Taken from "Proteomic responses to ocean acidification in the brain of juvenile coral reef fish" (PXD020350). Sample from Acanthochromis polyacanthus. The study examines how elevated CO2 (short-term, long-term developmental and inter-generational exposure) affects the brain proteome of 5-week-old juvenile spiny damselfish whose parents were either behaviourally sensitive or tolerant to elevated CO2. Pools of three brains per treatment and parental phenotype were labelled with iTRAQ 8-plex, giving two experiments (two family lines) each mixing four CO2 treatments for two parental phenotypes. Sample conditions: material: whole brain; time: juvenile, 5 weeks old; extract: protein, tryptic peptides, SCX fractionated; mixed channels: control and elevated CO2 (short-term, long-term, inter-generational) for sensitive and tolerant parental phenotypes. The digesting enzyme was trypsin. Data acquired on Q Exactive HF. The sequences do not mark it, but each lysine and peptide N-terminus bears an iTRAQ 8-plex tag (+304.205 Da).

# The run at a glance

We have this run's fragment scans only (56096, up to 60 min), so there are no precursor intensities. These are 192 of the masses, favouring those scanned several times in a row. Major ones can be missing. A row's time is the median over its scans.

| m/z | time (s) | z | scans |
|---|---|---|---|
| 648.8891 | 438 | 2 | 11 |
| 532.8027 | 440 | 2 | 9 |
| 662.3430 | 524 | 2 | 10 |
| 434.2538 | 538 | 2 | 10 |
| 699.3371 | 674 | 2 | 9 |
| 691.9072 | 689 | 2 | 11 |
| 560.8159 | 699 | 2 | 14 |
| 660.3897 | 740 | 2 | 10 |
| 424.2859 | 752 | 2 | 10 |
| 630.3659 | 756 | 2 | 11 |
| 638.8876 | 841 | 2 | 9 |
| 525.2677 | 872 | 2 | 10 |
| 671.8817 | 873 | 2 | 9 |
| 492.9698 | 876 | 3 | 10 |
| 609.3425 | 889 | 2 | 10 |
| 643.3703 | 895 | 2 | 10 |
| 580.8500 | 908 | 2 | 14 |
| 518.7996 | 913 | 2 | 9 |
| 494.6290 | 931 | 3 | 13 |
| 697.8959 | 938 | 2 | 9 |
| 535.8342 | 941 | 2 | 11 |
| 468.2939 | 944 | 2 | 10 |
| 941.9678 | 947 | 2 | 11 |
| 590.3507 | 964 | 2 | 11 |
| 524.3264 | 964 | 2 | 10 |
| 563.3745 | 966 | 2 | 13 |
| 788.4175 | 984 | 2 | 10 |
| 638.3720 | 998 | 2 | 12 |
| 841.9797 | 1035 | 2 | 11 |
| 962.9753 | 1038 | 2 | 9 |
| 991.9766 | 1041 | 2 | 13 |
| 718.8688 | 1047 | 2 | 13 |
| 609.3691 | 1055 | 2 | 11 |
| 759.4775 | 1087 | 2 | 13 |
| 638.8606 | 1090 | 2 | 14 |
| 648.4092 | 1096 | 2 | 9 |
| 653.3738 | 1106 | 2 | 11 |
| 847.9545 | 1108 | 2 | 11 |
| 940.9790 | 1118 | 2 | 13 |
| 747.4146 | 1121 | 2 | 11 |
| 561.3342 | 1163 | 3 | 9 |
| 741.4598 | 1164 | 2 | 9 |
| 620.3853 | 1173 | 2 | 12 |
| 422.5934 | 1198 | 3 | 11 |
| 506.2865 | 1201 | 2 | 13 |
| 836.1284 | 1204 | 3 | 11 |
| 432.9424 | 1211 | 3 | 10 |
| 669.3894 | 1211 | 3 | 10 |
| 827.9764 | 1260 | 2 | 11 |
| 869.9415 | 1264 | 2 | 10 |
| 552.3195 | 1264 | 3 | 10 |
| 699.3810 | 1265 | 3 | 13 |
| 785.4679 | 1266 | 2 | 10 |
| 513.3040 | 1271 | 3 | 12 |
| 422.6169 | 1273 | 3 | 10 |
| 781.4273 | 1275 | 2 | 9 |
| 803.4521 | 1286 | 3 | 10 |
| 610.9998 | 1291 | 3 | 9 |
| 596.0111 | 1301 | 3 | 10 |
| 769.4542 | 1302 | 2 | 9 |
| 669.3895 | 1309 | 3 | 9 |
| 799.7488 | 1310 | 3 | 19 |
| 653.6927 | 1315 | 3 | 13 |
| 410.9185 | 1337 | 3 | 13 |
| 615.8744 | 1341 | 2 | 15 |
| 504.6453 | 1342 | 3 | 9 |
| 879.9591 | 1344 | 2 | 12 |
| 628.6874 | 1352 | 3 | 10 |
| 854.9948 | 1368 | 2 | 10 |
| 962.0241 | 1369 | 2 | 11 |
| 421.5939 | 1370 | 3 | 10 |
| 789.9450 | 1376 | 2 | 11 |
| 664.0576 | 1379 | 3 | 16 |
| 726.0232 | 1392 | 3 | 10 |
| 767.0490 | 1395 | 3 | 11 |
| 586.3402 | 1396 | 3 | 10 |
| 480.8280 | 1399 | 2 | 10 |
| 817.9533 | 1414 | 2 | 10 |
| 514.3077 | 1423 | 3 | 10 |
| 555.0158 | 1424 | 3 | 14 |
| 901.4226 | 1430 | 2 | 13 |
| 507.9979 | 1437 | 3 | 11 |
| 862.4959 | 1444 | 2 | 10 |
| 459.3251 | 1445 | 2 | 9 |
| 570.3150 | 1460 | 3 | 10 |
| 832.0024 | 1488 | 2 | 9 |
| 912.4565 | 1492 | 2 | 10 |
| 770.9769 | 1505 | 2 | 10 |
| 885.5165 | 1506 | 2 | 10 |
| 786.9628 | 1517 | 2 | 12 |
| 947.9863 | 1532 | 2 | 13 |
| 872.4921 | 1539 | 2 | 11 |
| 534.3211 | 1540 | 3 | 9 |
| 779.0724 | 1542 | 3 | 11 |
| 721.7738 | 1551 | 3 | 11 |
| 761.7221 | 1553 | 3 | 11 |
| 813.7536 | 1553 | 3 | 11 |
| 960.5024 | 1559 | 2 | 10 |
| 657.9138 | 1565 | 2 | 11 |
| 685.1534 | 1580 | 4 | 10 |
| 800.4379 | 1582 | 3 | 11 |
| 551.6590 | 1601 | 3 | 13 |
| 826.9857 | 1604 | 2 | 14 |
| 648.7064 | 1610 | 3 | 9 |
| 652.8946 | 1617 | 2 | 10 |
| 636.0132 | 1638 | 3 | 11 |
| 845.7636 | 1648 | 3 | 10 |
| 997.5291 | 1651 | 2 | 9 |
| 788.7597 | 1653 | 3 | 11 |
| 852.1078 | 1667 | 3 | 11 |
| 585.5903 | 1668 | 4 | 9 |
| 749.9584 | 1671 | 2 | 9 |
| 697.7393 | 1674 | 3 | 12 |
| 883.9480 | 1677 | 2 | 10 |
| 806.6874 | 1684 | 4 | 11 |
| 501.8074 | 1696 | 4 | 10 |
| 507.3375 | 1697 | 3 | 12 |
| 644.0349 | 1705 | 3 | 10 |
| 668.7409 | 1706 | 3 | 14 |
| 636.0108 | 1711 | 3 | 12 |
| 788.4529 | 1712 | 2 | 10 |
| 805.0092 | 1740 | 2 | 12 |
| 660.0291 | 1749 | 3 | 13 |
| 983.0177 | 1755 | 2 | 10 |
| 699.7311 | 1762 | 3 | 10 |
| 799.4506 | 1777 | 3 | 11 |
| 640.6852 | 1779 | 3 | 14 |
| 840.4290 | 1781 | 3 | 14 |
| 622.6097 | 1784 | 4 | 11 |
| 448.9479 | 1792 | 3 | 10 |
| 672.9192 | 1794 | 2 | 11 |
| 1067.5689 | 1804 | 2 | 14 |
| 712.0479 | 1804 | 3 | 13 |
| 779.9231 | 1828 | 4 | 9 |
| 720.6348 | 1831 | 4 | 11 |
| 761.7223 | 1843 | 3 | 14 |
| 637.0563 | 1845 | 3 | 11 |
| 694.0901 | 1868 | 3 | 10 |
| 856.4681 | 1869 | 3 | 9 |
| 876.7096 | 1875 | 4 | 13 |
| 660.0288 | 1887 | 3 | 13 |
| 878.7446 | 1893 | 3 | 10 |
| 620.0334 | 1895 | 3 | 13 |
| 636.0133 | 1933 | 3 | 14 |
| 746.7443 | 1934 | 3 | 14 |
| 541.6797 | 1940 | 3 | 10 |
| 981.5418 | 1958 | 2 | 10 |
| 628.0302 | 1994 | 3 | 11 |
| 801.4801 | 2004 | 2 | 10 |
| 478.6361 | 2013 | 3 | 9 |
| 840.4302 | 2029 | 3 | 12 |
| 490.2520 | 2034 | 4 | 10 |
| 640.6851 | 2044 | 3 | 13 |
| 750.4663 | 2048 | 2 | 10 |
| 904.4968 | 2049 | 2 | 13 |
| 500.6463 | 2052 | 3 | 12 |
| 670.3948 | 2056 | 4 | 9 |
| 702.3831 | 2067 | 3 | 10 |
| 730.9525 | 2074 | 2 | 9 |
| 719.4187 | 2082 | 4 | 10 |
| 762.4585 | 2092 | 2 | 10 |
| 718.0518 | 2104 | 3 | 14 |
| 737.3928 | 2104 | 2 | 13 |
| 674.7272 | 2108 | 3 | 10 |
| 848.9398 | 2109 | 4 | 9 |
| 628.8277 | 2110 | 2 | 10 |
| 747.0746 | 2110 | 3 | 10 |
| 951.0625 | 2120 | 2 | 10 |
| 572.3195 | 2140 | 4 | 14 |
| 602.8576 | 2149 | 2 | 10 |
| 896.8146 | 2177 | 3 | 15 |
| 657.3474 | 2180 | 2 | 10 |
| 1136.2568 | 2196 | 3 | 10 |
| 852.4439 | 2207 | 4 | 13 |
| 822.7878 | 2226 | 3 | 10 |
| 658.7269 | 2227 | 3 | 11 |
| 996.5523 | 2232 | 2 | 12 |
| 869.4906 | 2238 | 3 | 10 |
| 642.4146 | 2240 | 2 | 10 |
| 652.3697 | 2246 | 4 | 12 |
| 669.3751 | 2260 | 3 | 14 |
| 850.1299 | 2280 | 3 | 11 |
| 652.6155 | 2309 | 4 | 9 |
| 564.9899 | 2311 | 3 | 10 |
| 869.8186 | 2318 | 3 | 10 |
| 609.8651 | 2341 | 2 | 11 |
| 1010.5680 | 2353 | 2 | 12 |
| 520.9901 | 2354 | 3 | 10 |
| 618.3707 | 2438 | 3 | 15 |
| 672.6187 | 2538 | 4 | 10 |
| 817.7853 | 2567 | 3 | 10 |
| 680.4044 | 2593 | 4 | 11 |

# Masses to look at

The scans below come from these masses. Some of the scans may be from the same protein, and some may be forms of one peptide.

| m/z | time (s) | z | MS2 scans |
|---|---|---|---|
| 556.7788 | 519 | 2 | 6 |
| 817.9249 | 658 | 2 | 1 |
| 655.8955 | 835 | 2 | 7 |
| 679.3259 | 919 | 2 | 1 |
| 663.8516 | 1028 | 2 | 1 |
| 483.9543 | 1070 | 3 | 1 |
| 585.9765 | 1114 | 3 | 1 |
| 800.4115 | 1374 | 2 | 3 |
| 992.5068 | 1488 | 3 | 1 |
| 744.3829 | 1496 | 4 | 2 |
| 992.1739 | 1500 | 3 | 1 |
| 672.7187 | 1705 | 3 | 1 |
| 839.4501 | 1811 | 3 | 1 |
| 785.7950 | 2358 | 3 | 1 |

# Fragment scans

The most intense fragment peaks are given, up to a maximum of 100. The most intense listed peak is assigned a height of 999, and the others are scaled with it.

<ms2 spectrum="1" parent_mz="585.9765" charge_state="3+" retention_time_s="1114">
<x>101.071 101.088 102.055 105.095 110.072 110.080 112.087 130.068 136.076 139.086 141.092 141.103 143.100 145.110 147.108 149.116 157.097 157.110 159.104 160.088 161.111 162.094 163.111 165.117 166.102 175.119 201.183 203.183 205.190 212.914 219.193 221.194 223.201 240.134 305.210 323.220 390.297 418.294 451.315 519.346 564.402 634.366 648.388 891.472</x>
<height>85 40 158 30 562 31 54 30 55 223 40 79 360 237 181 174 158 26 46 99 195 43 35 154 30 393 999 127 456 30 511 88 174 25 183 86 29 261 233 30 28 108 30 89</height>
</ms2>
Candidate sequences:
- LTDQELEEYRR - 90%
Protein: Alpha-adducin (A0A3Q1FI44)
Identified fragments: 175.119 is y1, 418.294 is b1, 519.346 is b2, 634.366 is b3, 891.472 is b5, 157.110 is y1-H2O, 390.297 is a1, 101.071 is immonium Q, 102.055 is immonium E, 112.087 is immonium R-NH3, 136.076 is immonium Y, 305.210 is cleaved tag

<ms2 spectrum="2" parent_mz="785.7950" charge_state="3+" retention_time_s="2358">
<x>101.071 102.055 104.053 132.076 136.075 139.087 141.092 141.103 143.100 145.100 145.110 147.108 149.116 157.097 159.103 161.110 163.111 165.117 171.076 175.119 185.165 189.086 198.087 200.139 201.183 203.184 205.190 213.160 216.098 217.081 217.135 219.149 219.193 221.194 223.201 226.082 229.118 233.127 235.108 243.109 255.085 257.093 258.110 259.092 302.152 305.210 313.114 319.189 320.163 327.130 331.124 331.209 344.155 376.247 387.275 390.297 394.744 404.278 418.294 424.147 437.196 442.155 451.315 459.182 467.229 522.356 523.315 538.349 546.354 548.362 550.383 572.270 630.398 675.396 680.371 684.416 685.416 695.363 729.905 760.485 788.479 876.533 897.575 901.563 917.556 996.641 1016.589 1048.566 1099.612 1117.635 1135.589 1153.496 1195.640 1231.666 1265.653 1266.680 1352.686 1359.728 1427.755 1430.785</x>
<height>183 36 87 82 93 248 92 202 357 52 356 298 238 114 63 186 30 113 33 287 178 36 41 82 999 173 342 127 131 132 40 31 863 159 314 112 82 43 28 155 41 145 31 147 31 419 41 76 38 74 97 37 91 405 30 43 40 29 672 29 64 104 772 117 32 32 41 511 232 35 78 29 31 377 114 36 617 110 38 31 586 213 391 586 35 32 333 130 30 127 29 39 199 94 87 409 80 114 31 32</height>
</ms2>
Candidate sequences:
- IQELIDTNQVIVFSK - 99%
Protein: thioredoxin-disulfide reductase (NADPH) (A0A3Q1FSL3)
Identified fragments: 451.315 is y1, 538.349 is y2, 685.416 is y3, 897.575 is y5, 996.641 is y6, 418.294 is b1, 546.354 is b2, 675.396 is b3, 788.479 is b4, 901.563 is b5, 1016.589 is b6, 1117.635 is b7, 1359.728 is b9, 390.297 is a1, 760.485 is a4, 313.114 is internal-DTN-H2O, 331.124 is internal-DTN, 344.155 is internal-TNQ, 459.182 is internal-DTNQ, 101.071 is immonium Q, 102.055 is immonium E, 305.210 is cleaved tag

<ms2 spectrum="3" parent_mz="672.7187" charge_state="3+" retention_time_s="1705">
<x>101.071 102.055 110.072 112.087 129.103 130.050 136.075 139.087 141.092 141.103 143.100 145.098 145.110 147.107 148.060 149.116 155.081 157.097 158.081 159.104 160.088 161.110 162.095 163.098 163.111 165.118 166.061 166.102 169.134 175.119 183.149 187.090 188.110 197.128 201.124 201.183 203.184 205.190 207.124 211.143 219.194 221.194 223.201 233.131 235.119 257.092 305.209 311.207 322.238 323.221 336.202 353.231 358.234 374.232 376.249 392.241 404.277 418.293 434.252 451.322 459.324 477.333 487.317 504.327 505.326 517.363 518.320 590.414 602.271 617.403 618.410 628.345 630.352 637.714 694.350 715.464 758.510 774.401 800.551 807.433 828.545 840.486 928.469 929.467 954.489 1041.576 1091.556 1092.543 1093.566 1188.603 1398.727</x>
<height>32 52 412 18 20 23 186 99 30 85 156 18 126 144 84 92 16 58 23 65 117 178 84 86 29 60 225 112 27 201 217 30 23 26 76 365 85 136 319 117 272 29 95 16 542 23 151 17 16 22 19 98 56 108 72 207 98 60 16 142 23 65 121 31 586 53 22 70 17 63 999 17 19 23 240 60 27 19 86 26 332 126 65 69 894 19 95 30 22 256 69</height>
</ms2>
Candidate sequences:
- SIIPLPHPVRPEDIE - 99%
Protein: N-alpha-acetyltransferase 20 (A0A3Q1FLD4)
Identified fragments: 148.060 is y1, 602.271 is y5, 954.489 is y8, 1091.556 is y9, 1188.603 is y10, 1398.727 is y12, 392.241 is b1, 505.326 is b2, 618.410 is b3, 715.464 is b4, 828.545 is b5, 130.050 is y1-H2O, 487.317 is b2-H2O, 477.333 is a2, 590.414 is a3, 800.551 is a5, 353.231 is internal-PVR, 694.350 is internal-PVRPED, 102.055 is immonium E, 110.072 is immonium H, 112.087 is immonium R-NH3, 305.209 is cleaved tag

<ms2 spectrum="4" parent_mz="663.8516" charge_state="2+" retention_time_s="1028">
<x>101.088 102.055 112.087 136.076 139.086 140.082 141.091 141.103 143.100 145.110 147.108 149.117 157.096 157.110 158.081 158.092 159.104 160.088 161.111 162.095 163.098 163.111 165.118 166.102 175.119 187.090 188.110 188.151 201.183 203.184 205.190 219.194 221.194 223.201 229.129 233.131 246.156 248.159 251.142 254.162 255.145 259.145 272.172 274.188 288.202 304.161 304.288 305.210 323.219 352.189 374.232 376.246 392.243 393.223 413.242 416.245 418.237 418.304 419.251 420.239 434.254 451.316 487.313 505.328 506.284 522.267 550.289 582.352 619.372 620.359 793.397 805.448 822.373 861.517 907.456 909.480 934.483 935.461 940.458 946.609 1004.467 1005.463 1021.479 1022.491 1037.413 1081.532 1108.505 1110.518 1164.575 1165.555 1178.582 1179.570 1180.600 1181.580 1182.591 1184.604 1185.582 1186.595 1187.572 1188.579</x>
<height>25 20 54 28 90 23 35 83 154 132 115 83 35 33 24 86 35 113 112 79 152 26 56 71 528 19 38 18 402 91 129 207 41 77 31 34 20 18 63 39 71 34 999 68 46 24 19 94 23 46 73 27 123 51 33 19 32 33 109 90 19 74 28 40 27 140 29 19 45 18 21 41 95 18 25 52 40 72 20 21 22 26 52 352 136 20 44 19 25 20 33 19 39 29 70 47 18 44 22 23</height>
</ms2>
Candidate sequences:
- SIGQDEFAR - 99%
Protein: Mitochondrial calcium uptake family, member 3a (A0A3Q1FGF7)
Identified fragments: 175.119 is y1, 246.156 is y2, 393.223 is y3, 522.267 is y4, 822.373 is y7, 935.461 is y8, 392.243 is b1, 505.328 is b2, 805.448 is b5, 934.483 is b6, 1081.532 is b7, 157.110 is y1-H2O, 158.092 is y1-NH3, 229.129 is y2-NH3, 487.313 is b2-H2O, 102.055 is immonium E, 112.087 is immonium R-NH3, 305.210 is cleaved tag

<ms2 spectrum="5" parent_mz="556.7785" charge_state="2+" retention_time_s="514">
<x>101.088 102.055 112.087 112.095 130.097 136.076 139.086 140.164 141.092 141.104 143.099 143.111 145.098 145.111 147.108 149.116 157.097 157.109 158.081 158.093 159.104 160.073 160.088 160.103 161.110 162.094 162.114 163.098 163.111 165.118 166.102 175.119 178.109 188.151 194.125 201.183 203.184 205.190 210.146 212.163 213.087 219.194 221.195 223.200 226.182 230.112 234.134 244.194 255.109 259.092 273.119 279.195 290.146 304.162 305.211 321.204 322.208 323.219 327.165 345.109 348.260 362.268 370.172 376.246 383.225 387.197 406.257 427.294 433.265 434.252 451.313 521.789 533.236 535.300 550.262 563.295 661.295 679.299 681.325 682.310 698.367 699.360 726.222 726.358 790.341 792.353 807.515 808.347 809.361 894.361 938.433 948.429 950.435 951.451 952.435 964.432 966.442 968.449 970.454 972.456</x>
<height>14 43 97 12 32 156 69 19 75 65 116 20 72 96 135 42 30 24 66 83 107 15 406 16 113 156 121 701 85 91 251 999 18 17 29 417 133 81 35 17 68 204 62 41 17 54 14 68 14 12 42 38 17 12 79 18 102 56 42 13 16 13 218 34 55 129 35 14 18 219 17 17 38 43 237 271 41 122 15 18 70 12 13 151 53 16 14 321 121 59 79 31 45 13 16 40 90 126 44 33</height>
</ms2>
Candidate sequences: unassigned

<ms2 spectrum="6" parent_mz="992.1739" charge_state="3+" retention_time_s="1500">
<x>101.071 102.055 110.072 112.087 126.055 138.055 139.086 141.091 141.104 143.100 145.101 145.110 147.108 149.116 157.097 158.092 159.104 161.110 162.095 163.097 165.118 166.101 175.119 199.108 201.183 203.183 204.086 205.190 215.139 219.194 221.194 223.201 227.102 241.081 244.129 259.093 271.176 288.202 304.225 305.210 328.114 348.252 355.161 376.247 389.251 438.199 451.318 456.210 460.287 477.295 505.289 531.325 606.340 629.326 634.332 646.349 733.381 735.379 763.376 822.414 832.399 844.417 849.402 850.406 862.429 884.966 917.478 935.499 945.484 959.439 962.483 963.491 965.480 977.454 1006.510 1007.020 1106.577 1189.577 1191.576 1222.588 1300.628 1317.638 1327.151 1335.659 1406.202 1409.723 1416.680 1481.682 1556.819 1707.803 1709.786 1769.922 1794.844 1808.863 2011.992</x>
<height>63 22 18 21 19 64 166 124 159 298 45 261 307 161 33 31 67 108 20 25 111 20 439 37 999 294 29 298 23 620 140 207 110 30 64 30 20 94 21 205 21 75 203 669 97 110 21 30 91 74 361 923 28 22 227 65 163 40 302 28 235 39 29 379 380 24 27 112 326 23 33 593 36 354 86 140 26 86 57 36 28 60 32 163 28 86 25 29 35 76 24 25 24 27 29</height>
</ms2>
Candidate sequences:
- AEEESLPEQTFKDESDAATLR - 99%
Protein: Alpha-adducin (A0A3Q1FI44)
Identified fragments: 175.119 is y1, 288.202 is y2, 389.251 is y3, 460.287 is y4, 531.325 is y5, 646.349 is y6, 733.381 is y7, 862.429 is y8, 977.454 is y9, 1556.819 is y11, 2011.992 is y15, 1006.510 is y15²⁺, 1106.577 is y17²⁺, 376.247 is b1, 505.289 is b2, 634.332 is b3, 763.376 is b4, 850.406 is b5, 963.491 is b6, 1189.577 is b8, 1317.638 is b9, 1222.588 is b16²⁺, 158.092 is y1-NH3, 271.176 is y2-NH3, 629.326 is y6-NH3, 844.417 is y8-H2O, 959.439 is y9-H2O, 884.966 is y13-NH3²⁺, 832.399 is b5-H2O, 945.484 is b6-H2O, 1300.628 is b9-NH3, 1335.659 is b19-NH3²⁺, 348.252 is a1, 477.295 is a2, 606.340 is a3, 735.379 is a4, 822.414 is a5, 935.499 is a6, 199.108 is internal-PE-CO, 215.139 is internal-TL, 227.102 is internal-PE, 241.081 is internal-EE-H2O, 244.129 is internal-AAT, 259.093 is internal-EE, 355.161 is internal-PEQ, 456.210 is internal-PEQT, 101.071 is immonium Q, 102.055 is immonium E, 112.087 is immonium R-NH3, 305.210 is cleaved tag, 1007.020 is y15²⁺ 13C

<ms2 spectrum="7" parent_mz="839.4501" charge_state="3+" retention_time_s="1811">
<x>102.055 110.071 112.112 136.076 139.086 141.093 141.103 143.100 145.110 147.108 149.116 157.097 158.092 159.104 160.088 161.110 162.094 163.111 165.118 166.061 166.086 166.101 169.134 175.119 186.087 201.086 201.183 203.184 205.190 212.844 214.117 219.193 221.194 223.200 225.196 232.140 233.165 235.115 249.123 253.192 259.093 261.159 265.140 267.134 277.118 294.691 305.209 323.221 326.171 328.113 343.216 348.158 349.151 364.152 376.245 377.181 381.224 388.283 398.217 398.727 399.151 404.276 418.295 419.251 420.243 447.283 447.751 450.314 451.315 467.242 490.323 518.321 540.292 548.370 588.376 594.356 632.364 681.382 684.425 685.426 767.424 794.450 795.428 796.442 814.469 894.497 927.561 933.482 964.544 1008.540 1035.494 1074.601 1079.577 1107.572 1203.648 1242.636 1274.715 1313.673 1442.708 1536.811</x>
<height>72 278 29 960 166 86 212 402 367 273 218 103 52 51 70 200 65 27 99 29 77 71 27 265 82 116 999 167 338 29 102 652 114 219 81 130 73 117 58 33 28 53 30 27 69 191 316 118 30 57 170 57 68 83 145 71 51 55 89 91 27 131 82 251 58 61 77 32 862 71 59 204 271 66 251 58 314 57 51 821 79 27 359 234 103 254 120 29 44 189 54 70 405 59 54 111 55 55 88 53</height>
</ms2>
Candidate sequences:
- NVNYVNAYAEFIEPHK - 99%
Protein: thioredoxin-disulfide reductase (NADPH) (A0A3Q1FSL3)
Identified fragments: 451.315 is y1, 588.376 is y2, 294.691 is y2²⁺, 685.426 is y3, 343.216 is y3²⁺, 814.469 is y4, 927.561 is y5, 1203.648 is y7, 1274.715 is y8, 419.251 is b1, 518.321 is b2, 632.364 is b3, 795.428 is b4, 894.497 is b5, 1008.540 is b6, 1079.577 is b7, 1242.636 is b8, 1313.673 is b9, 1442.708 is b10, 398.727 is y4-H2O²⁺, 490.323 is a2, 158.092 is internal-NA-CO, 186.087 is internal-NA, 201.086 is internal-AE, 214.117 is internal-VN, 233.165 is internal-FI-CO, 249.123 is internal-EF-CO, 261.159 is internal-FI, 277.118 is internal-EF, 349.151 is internal-NAY, 364.152 is internal-YAE, 377.181 is internal-VNY, 102.055 is immonium E, 110.071 is immonium H, 136.076 is immonium Y, 305.209 is cleaved tag

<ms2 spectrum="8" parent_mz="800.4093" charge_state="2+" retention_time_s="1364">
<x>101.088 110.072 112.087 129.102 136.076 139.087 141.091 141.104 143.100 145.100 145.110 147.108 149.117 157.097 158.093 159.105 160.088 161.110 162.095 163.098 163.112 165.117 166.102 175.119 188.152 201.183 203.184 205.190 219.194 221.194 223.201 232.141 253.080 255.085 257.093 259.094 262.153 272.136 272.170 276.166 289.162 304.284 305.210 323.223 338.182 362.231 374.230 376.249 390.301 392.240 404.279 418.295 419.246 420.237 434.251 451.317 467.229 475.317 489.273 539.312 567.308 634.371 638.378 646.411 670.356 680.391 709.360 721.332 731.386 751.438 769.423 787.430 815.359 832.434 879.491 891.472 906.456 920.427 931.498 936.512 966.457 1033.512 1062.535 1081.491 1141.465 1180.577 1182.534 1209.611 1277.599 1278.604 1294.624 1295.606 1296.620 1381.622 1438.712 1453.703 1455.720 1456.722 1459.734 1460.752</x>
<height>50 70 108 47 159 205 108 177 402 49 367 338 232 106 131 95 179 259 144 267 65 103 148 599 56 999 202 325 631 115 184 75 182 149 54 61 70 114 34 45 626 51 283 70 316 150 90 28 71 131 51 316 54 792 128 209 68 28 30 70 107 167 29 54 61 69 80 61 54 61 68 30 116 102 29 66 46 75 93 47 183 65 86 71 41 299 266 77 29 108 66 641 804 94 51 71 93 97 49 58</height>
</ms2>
Against scan 1, the neutral mass is about 156.10 Da lighter. Recurring here: scan 1's b1, b3, b5 and y1.
Candidate sequences:
- LTDQELEEYR - 99%
Protein: Alpha-adducin (A0A3Q1FI44)
Identified fragments: 175.119 is y1, 338.182 is y2, 467.229 is y3, 709.360 is y5, 966.457 is y7, 1081.491 is y8, 1182.534 is y9, 418.295 is b1, 634.371 is b3, 891.472 is b5, 158.093 is y1-NH3, 390.301 is a1, 112.087 is immonium R-NH3, 136.076 is immonium Y

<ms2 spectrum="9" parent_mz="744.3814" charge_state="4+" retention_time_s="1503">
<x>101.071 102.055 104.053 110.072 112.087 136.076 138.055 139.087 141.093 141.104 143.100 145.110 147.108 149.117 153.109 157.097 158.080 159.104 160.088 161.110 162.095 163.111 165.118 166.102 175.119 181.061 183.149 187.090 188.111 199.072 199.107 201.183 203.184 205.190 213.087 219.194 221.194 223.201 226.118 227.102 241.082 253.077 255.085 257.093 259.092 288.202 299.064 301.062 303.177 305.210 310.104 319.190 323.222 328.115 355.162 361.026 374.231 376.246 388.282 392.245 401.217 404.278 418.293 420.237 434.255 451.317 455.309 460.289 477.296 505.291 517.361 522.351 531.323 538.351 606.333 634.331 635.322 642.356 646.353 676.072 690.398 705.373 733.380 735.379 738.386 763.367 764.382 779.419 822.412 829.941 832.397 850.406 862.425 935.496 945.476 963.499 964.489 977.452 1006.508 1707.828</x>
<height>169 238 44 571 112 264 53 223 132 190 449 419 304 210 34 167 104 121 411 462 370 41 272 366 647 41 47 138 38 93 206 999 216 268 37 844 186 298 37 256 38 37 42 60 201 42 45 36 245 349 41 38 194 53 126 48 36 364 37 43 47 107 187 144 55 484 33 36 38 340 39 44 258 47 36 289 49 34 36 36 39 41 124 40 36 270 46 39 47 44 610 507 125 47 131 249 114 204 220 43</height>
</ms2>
The same neutral mass as scan 6, at another charge and at about the same time. Recurring here: scan 6's y2, y4, y5, y6, y7, y8, y9 and y15²⁺.
Candidate sequences:
- AEEESLPEQTFKDESDAATLR - 99%
Protein: Alpha-adducin (A0A3Q1FI44)
Identified fragments: 175.119 is y1, 288.202 is y2, 460.289 is y4, 531.323 is y5, 646.353 is y6, 733.380 is y7, 862.425 is y8, 977.452 is y9, 705.373 is y10²⁺, 1006.508 is y15²⁺, 376.246 is b1, 505.291 is b2, 634.331 is b3, 763.367 is b4, 850.406 is b5, 963.499 is b6, 832.397 is b5-H2O, 945.476 is b6-H2O, 477.296 is a2, 606.333 is a3, 735.379 is a4, 822.412 is a5, 935.496 is a6, 355.162 is internal-PEQ, 101.071 is immonium Q, 102.055 is immonium E, 112.087 is immonium R-NH3, 305.210 is cleaved tag

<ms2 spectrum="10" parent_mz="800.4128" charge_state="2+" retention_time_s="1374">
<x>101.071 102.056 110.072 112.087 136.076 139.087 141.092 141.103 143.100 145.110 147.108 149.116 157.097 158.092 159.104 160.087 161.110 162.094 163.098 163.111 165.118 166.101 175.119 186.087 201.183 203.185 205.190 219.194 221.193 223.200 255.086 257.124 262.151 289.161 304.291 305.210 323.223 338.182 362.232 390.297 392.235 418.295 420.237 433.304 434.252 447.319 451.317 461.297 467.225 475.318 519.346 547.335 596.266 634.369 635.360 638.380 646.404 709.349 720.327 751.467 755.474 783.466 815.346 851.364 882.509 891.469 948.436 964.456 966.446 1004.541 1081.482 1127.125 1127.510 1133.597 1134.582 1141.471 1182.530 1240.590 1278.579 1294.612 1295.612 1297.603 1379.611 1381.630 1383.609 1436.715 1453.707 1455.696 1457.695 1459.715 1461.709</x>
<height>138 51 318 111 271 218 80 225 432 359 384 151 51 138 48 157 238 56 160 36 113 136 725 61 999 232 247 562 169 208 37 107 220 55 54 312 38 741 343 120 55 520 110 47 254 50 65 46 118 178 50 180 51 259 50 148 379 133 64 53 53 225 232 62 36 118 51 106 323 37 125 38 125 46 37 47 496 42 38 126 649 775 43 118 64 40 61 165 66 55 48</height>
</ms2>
Same precursor as scan 8 and at about the same time. The peaks in common include scan 8's b5, y1, y2, y3, y5, y7, y8 and y9.
Candidate sequences:
- LTDQELEEYR - 99%
Protein: Alpha-adducin (A0A3Q1FI44)
Identified fragments: 175.119 is y1, 338.182 is y2, 467.225 is y3, 596.266 is y4, 709.349 is y5, 966.446 is y7, 1081.482 is y8, 1182.530 is y9, 418.295 is b1, 519.346 is b2, 634.369 is b3, 891.469 is b5, 1133.597 is b7, 158.092 is y1-NH3, 948.436 is y7-H2O, 390.297 is a1, 101.071 is immonium Q, 102.056 is immonium E, 112.087 is immonium R-NH3, 136.076 is immonium Y, 305.210 is cleaved tag

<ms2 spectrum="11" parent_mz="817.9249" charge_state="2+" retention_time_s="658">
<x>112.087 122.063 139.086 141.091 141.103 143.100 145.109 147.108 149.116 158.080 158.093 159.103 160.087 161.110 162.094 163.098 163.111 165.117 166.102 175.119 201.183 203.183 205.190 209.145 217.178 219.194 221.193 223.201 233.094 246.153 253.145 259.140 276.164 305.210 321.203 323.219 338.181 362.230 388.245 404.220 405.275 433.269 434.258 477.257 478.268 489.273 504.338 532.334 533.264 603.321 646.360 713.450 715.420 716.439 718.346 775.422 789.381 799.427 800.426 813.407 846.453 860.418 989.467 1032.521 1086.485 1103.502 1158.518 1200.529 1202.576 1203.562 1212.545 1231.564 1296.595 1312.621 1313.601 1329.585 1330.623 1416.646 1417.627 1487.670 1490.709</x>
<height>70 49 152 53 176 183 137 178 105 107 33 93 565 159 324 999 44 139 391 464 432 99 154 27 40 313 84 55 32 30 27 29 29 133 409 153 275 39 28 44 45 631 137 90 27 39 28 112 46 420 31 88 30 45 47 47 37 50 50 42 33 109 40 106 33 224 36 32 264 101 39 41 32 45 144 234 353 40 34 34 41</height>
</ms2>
Candidate sequences:
- QVNEAADQAQTR - 99%
Protein: Cytoskeleton associated protein 4 (A0A3Q1EQX1)
Identified fragments: 175.119 is y1, 276.164 is y2, 404.220 is y3, 603.321 is y5, 718.346 is y6, 789.381 is y7, 860.418 is y8, 989.467 is y9, 1103.502 is y10, 1202.576 is y11, 433.269 is b1, 532.334 is b2, 775.422 is b4, 846.453 is b5, 1032.521 is b7, 158.093 is y1-NH3, 259.140 is y2-NH3, 1086.485 is y10-NH3, 405.275 is a1, 504.338 is a2, 112.087 is immonium R-NH3, 305.210 is cleaved tag

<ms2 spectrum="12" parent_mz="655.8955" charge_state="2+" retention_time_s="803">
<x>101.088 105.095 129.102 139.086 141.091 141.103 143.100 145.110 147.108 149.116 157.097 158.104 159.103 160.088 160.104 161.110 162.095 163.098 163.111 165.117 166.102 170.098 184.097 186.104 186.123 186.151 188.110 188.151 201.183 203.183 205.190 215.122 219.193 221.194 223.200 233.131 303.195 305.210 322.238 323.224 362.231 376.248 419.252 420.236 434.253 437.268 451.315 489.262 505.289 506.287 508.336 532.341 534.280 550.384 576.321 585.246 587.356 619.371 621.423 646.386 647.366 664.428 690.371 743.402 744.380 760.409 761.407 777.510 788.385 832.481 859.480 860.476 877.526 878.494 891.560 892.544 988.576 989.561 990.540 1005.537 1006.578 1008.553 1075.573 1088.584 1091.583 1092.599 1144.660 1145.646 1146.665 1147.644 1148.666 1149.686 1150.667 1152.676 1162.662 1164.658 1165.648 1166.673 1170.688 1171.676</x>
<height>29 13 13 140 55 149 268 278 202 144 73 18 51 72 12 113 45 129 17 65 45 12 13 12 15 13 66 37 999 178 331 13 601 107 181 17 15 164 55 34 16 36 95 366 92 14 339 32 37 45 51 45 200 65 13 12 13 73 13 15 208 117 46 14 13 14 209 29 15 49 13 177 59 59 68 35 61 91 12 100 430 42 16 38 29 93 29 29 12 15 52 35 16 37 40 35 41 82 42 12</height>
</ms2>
Candidate sequences:
- EAANLGK - 90%
Protein: thioredoxin-disulfide reductase (NADPH) (A0A3Q1FSL3)
Identified fragments: 451.315 is y1, 508.336 is y2, 621.423 is y3, 877.526 is y6, 434.253 is b1, 505.289 is b2, 576.321 is b3, 690.371 is b4, 860.476 is b6, 832.481 is a6, 305.210 is cleaved tag

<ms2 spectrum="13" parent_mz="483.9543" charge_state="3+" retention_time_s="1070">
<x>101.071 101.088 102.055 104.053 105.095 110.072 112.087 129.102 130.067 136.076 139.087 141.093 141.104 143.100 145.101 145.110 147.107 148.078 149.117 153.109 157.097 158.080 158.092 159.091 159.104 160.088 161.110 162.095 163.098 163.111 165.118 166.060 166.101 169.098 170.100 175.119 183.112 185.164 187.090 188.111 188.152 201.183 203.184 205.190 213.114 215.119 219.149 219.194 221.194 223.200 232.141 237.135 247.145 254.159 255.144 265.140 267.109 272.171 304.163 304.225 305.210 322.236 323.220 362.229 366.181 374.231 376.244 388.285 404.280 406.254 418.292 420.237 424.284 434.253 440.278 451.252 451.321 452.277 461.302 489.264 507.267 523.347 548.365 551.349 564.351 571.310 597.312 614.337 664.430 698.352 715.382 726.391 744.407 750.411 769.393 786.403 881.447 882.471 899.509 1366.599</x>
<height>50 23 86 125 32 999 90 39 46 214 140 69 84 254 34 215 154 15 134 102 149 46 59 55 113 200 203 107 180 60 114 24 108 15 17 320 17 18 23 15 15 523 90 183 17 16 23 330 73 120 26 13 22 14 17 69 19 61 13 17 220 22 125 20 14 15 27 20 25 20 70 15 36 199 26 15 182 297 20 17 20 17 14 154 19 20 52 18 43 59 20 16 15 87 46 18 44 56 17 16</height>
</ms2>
Candidate sequences:
- FVLATGERPR - 90%
Protein: thioredoxin-disulfide reductase (NADPH) (A0A3Q1FSL3)
Identified fragments: 175.119 is y1, 272.171 is y2, 614.337 is y5, 715.382 is y6, 899.509 is y8, 452.277 is b1, 551.349 is b2, 664.430 is b3, 158.092 is y1-NH3, 254.159 is y2-H2O, 255.144 is y2-NH3, 597.312 is y5-NH3, 698.352 is y6-NH3, 769.393 is y7-NH3, 882.471 is y8-NH3, 424.284 is a1, 523.347 is a2, 102.055 is immonium E, 112.087 is immonium R-NH3, 305.210 is cleaved tag

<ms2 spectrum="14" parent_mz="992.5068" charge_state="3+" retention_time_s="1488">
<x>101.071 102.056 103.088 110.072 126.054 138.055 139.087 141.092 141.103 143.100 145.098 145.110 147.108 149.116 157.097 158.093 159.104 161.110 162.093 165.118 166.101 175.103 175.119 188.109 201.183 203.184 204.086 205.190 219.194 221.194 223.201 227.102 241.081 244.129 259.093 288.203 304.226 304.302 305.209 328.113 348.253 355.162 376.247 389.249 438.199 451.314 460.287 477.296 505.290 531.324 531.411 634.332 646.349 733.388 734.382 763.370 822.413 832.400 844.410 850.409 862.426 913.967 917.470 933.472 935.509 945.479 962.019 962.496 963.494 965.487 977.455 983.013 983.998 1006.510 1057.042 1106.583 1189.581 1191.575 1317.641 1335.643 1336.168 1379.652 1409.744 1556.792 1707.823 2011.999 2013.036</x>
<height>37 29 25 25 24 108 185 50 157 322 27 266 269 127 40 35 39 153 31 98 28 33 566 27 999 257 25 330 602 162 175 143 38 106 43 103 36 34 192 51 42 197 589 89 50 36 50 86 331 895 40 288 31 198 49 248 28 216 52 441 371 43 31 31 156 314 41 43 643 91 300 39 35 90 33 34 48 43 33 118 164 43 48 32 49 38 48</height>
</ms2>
Candidate sequences:
- AEEESLPEQTFKDESDAATLR at M+1 - 99%
Protein: Alpha-adducin (A0A3Q1FI44)
Identified fragments: 175.119 is y1, 288.203 is y2, 389.249 is y3, 460.287 is y4, 531.324 is y5, 646.349 is y6, 733.388 is y7, 862.426 is y8, 977.455 is y9, 1409.744 is y10, 1556.792 is y11, 2011.999 is y15, 1006.510 is y15²⁺, 1106.583 is y17²⁺, 376.247 is b1, 505.290 is b2, 634.332 is b3, 763.370 is b4, 850.409 is b5, 963.494 is b6, 1189.581 is b8, 1317.641 is b9, 1057.042 is b13²⁺, 158.093 is y1-NH3, 844.410 is y8-H2O, 832.400 is b5-H2O, 945.479 is b6-H2O, 1335.643 is b19-NH3²⁺, 348.253 is a1, 477.296 is a2, 822.413 is a5, 227.102 is internal-PE, 241.081 is internal-EE-H2O, 244.129 is internal-AAT, 259.093 is internal-EE, 355.162 is internal-PEQ, 101.071 is immonium Q, 102.056 is immonium E, 305.209 is cleaved tag

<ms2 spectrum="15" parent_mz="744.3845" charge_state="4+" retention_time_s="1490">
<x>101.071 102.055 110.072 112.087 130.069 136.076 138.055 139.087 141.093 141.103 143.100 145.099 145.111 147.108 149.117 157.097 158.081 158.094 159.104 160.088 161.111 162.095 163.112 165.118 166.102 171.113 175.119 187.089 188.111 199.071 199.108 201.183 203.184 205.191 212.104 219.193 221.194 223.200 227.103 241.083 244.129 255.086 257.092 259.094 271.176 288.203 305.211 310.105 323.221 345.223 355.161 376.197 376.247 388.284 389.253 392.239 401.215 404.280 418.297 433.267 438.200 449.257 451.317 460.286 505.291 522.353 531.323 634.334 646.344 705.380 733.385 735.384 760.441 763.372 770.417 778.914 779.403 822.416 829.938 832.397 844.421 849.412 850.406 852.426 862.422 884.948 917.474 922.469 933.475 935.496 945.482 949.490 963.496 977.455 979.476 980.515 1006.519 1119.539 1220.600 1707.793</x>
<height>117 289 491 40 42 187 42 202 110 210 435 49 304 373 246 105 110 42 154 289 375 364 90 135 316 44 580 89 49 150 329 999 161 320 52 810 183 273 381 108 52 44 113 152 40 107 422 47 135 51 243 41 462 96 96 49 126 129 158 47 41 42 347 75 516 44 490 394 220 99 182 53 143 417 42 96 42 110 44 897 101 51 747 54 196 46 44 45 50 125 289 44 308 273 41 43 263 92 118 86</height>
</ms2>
Same neutral mass as scan 6, in a different charge state and at about the same time. Recurring here: that scan's y3, y4, y5, y6, y7, y8, y9 and y15²⁺.
Candidate sequences:
- AEEESLPEQTFKDESDAATLR - 99%
Protein: Alpha-adducin (A0A3Q1FI44)
Identified fragments: 175.119 is y1, 288.203 is y2, 389.253 is y3, 460.286 is y4, 531.323 is y5, 646.344 is y6, 733.385 is y7, 862.422 is y8, 977.455 is y9, 705.380 is y10²⁺, 778.914 is y11²⁺, 1006.519 is y15²⁺, 376.247 is b1, 505.291 is b2, 634.334 is b3, 763.372 is b4, 850.406 is b5, 963.496 is b6, 158.094 is y1-NH3, 271.176 is y2-NH3, 844.421 is y8-H2O, 884.948 is y13-NH3²⁺, 949.490 is y14-NH3²⁺, 832.397 is b5-H2O, 945.482 is b6-H2O, 735.384 is a4, 822.416 is a5, 935.496 is a6, 244.129 is internal-AAT, 355.161 is internal-PEQ, 101.071 is immonium Q, 102.055 is immonium E, 112.087 is immonium R-NH3, 305.211 is cleaved tag

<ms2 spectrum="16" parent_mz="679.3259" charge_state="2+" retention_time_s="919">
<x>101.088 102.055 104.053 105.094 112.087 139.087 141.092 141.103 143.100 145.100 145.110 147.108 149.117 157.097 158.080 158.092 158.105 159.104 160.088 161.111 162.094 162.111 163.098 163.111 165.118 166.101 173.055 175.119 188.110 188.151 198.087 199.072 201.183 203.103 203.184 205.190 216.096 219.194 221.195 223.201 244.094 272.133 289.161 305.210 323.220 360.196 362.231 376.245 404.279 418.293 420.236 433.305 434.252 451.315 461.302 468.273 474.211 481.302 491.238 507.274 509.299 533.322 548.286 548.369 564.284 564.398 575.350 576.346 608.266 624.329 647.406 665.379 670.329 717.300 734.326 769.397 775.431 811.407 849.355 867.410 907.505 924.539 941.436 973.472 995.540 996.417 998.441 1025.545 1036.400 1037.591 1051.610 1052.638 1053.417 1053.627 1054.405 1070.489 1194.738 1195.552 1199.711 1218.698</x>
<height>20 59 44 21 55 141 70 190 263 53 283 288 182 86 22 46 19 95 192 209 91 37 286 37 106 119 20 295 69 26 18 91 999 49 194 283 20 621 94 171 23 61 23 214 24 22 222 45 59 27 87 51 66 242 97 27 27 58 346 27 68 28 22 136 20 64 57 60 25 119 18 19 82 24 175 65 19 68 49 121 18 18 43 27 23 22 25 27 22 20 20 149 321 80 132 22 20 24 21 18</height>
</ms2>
Candidate sequences:
- GFDQDMANR - 99%
Protein: thioredoxin-disulfide reductase (NADPH) (A0A3Q1FSL3)
Identified fragments: 175.119 is y1, 289.161 is y2, 360.196 is y3, 491.238 is y4, 734.326 is y6, 849.355 is y7, 996.417 is y8, 362.231 is b1, 509.299 is b2, 624.329 is b3, 867.410 is b5, 998.441 is b6, 158.092 is y1-NH3, 272.133 is y2-NH3, 474.211 is y4-NH3, 717.300 is y6-NH3, 481.302 is a2, 670.329 is precursor-H2O²⁺, 104.053 is immonium M, 112.087 is immonium R-NH3, 305.210 is cleaved tag

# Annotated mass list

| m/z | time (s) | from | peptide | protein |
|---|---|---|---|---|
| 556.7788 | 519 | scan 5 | no label | - |
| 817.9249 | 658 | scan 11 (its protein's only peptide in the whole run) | QVNEAADQAQTR | Cytoskeleton associated protein 4 (A0A3Q1EQX1) (rests on one peptide) |
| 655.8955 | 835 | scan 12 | EAANLGK | thioredoxin-disulfide reductase (NADPH) (A0A3Q1FSL3) |
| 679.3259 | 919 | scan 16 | GFDQDMANR | thioredoxin-disulfide reductase (NADPH) (A0A3Q1FSL3) |
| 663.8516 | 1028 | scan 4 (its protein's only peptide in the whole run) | SIGQDEFAR | Mitochondrial calcium uptake family, member 3a (A0A3Q1FGF7) (rests on one peptide) |
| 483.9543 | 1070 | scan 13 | FVLATGERPR | thioredoxin-disulfide reductase (NADPH) (A0A3Q1FSL3) |
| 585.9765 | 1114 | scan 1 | LTDQELEEYRR | Alpha-adducin (A0A3Q1FI44) |
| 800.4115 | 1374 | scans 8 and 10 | LTDQELEEYR | Alpha-adducin (A0A3Q1FI44) |
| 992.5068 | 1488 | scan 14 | AEEESLPEQTFKDESDAATLR at M+1 | Alpha-adducin (A0A3Q1FI44) |
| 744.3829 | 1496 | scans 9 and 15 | AEEESLPEQTFKDESDAATLR | Alpha-adducin (A0A3Q1FI44) |
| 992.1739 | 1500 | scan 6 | AEEESLPEQTFKDESDAATLR | Alpha-adducin (A0A3Q1FI44) |
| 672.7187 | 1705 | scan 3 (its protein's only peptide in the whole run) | SIIPLPHPVRPEDIE | N-alpha-acetyltransferase 20 (A0A3Q1FLD4) (rests on one peptide) |
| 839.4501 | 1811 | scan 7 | NVNYVNAYAEFIEPHK | thioredoxin-disulfide reductase (NADPH) (A0A3Q1FSL3) |
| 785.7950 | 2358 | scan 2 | IQELIDTNQVIVFSK | thioredoxin-disulfide reductase (NADPH) (A0A3Q1FSL3) |

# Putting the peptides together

- Scans 1, 6, 8, 9, 10, 14 and 15: 3 peptides of Alpha-adducin (A0A3Q1FI44). These scans cover residues 567-577 and 738-758 of its 833 residues.
- Scans 2, 7, 12, 13 and 16: 5 peptides of thioredoxin-disulfide reductase (NADPH) (A0A3Q1FSL3). These scans cover residues 15-29, 131-137, 225-240, 258-267 and 328-336 of its 598 residues.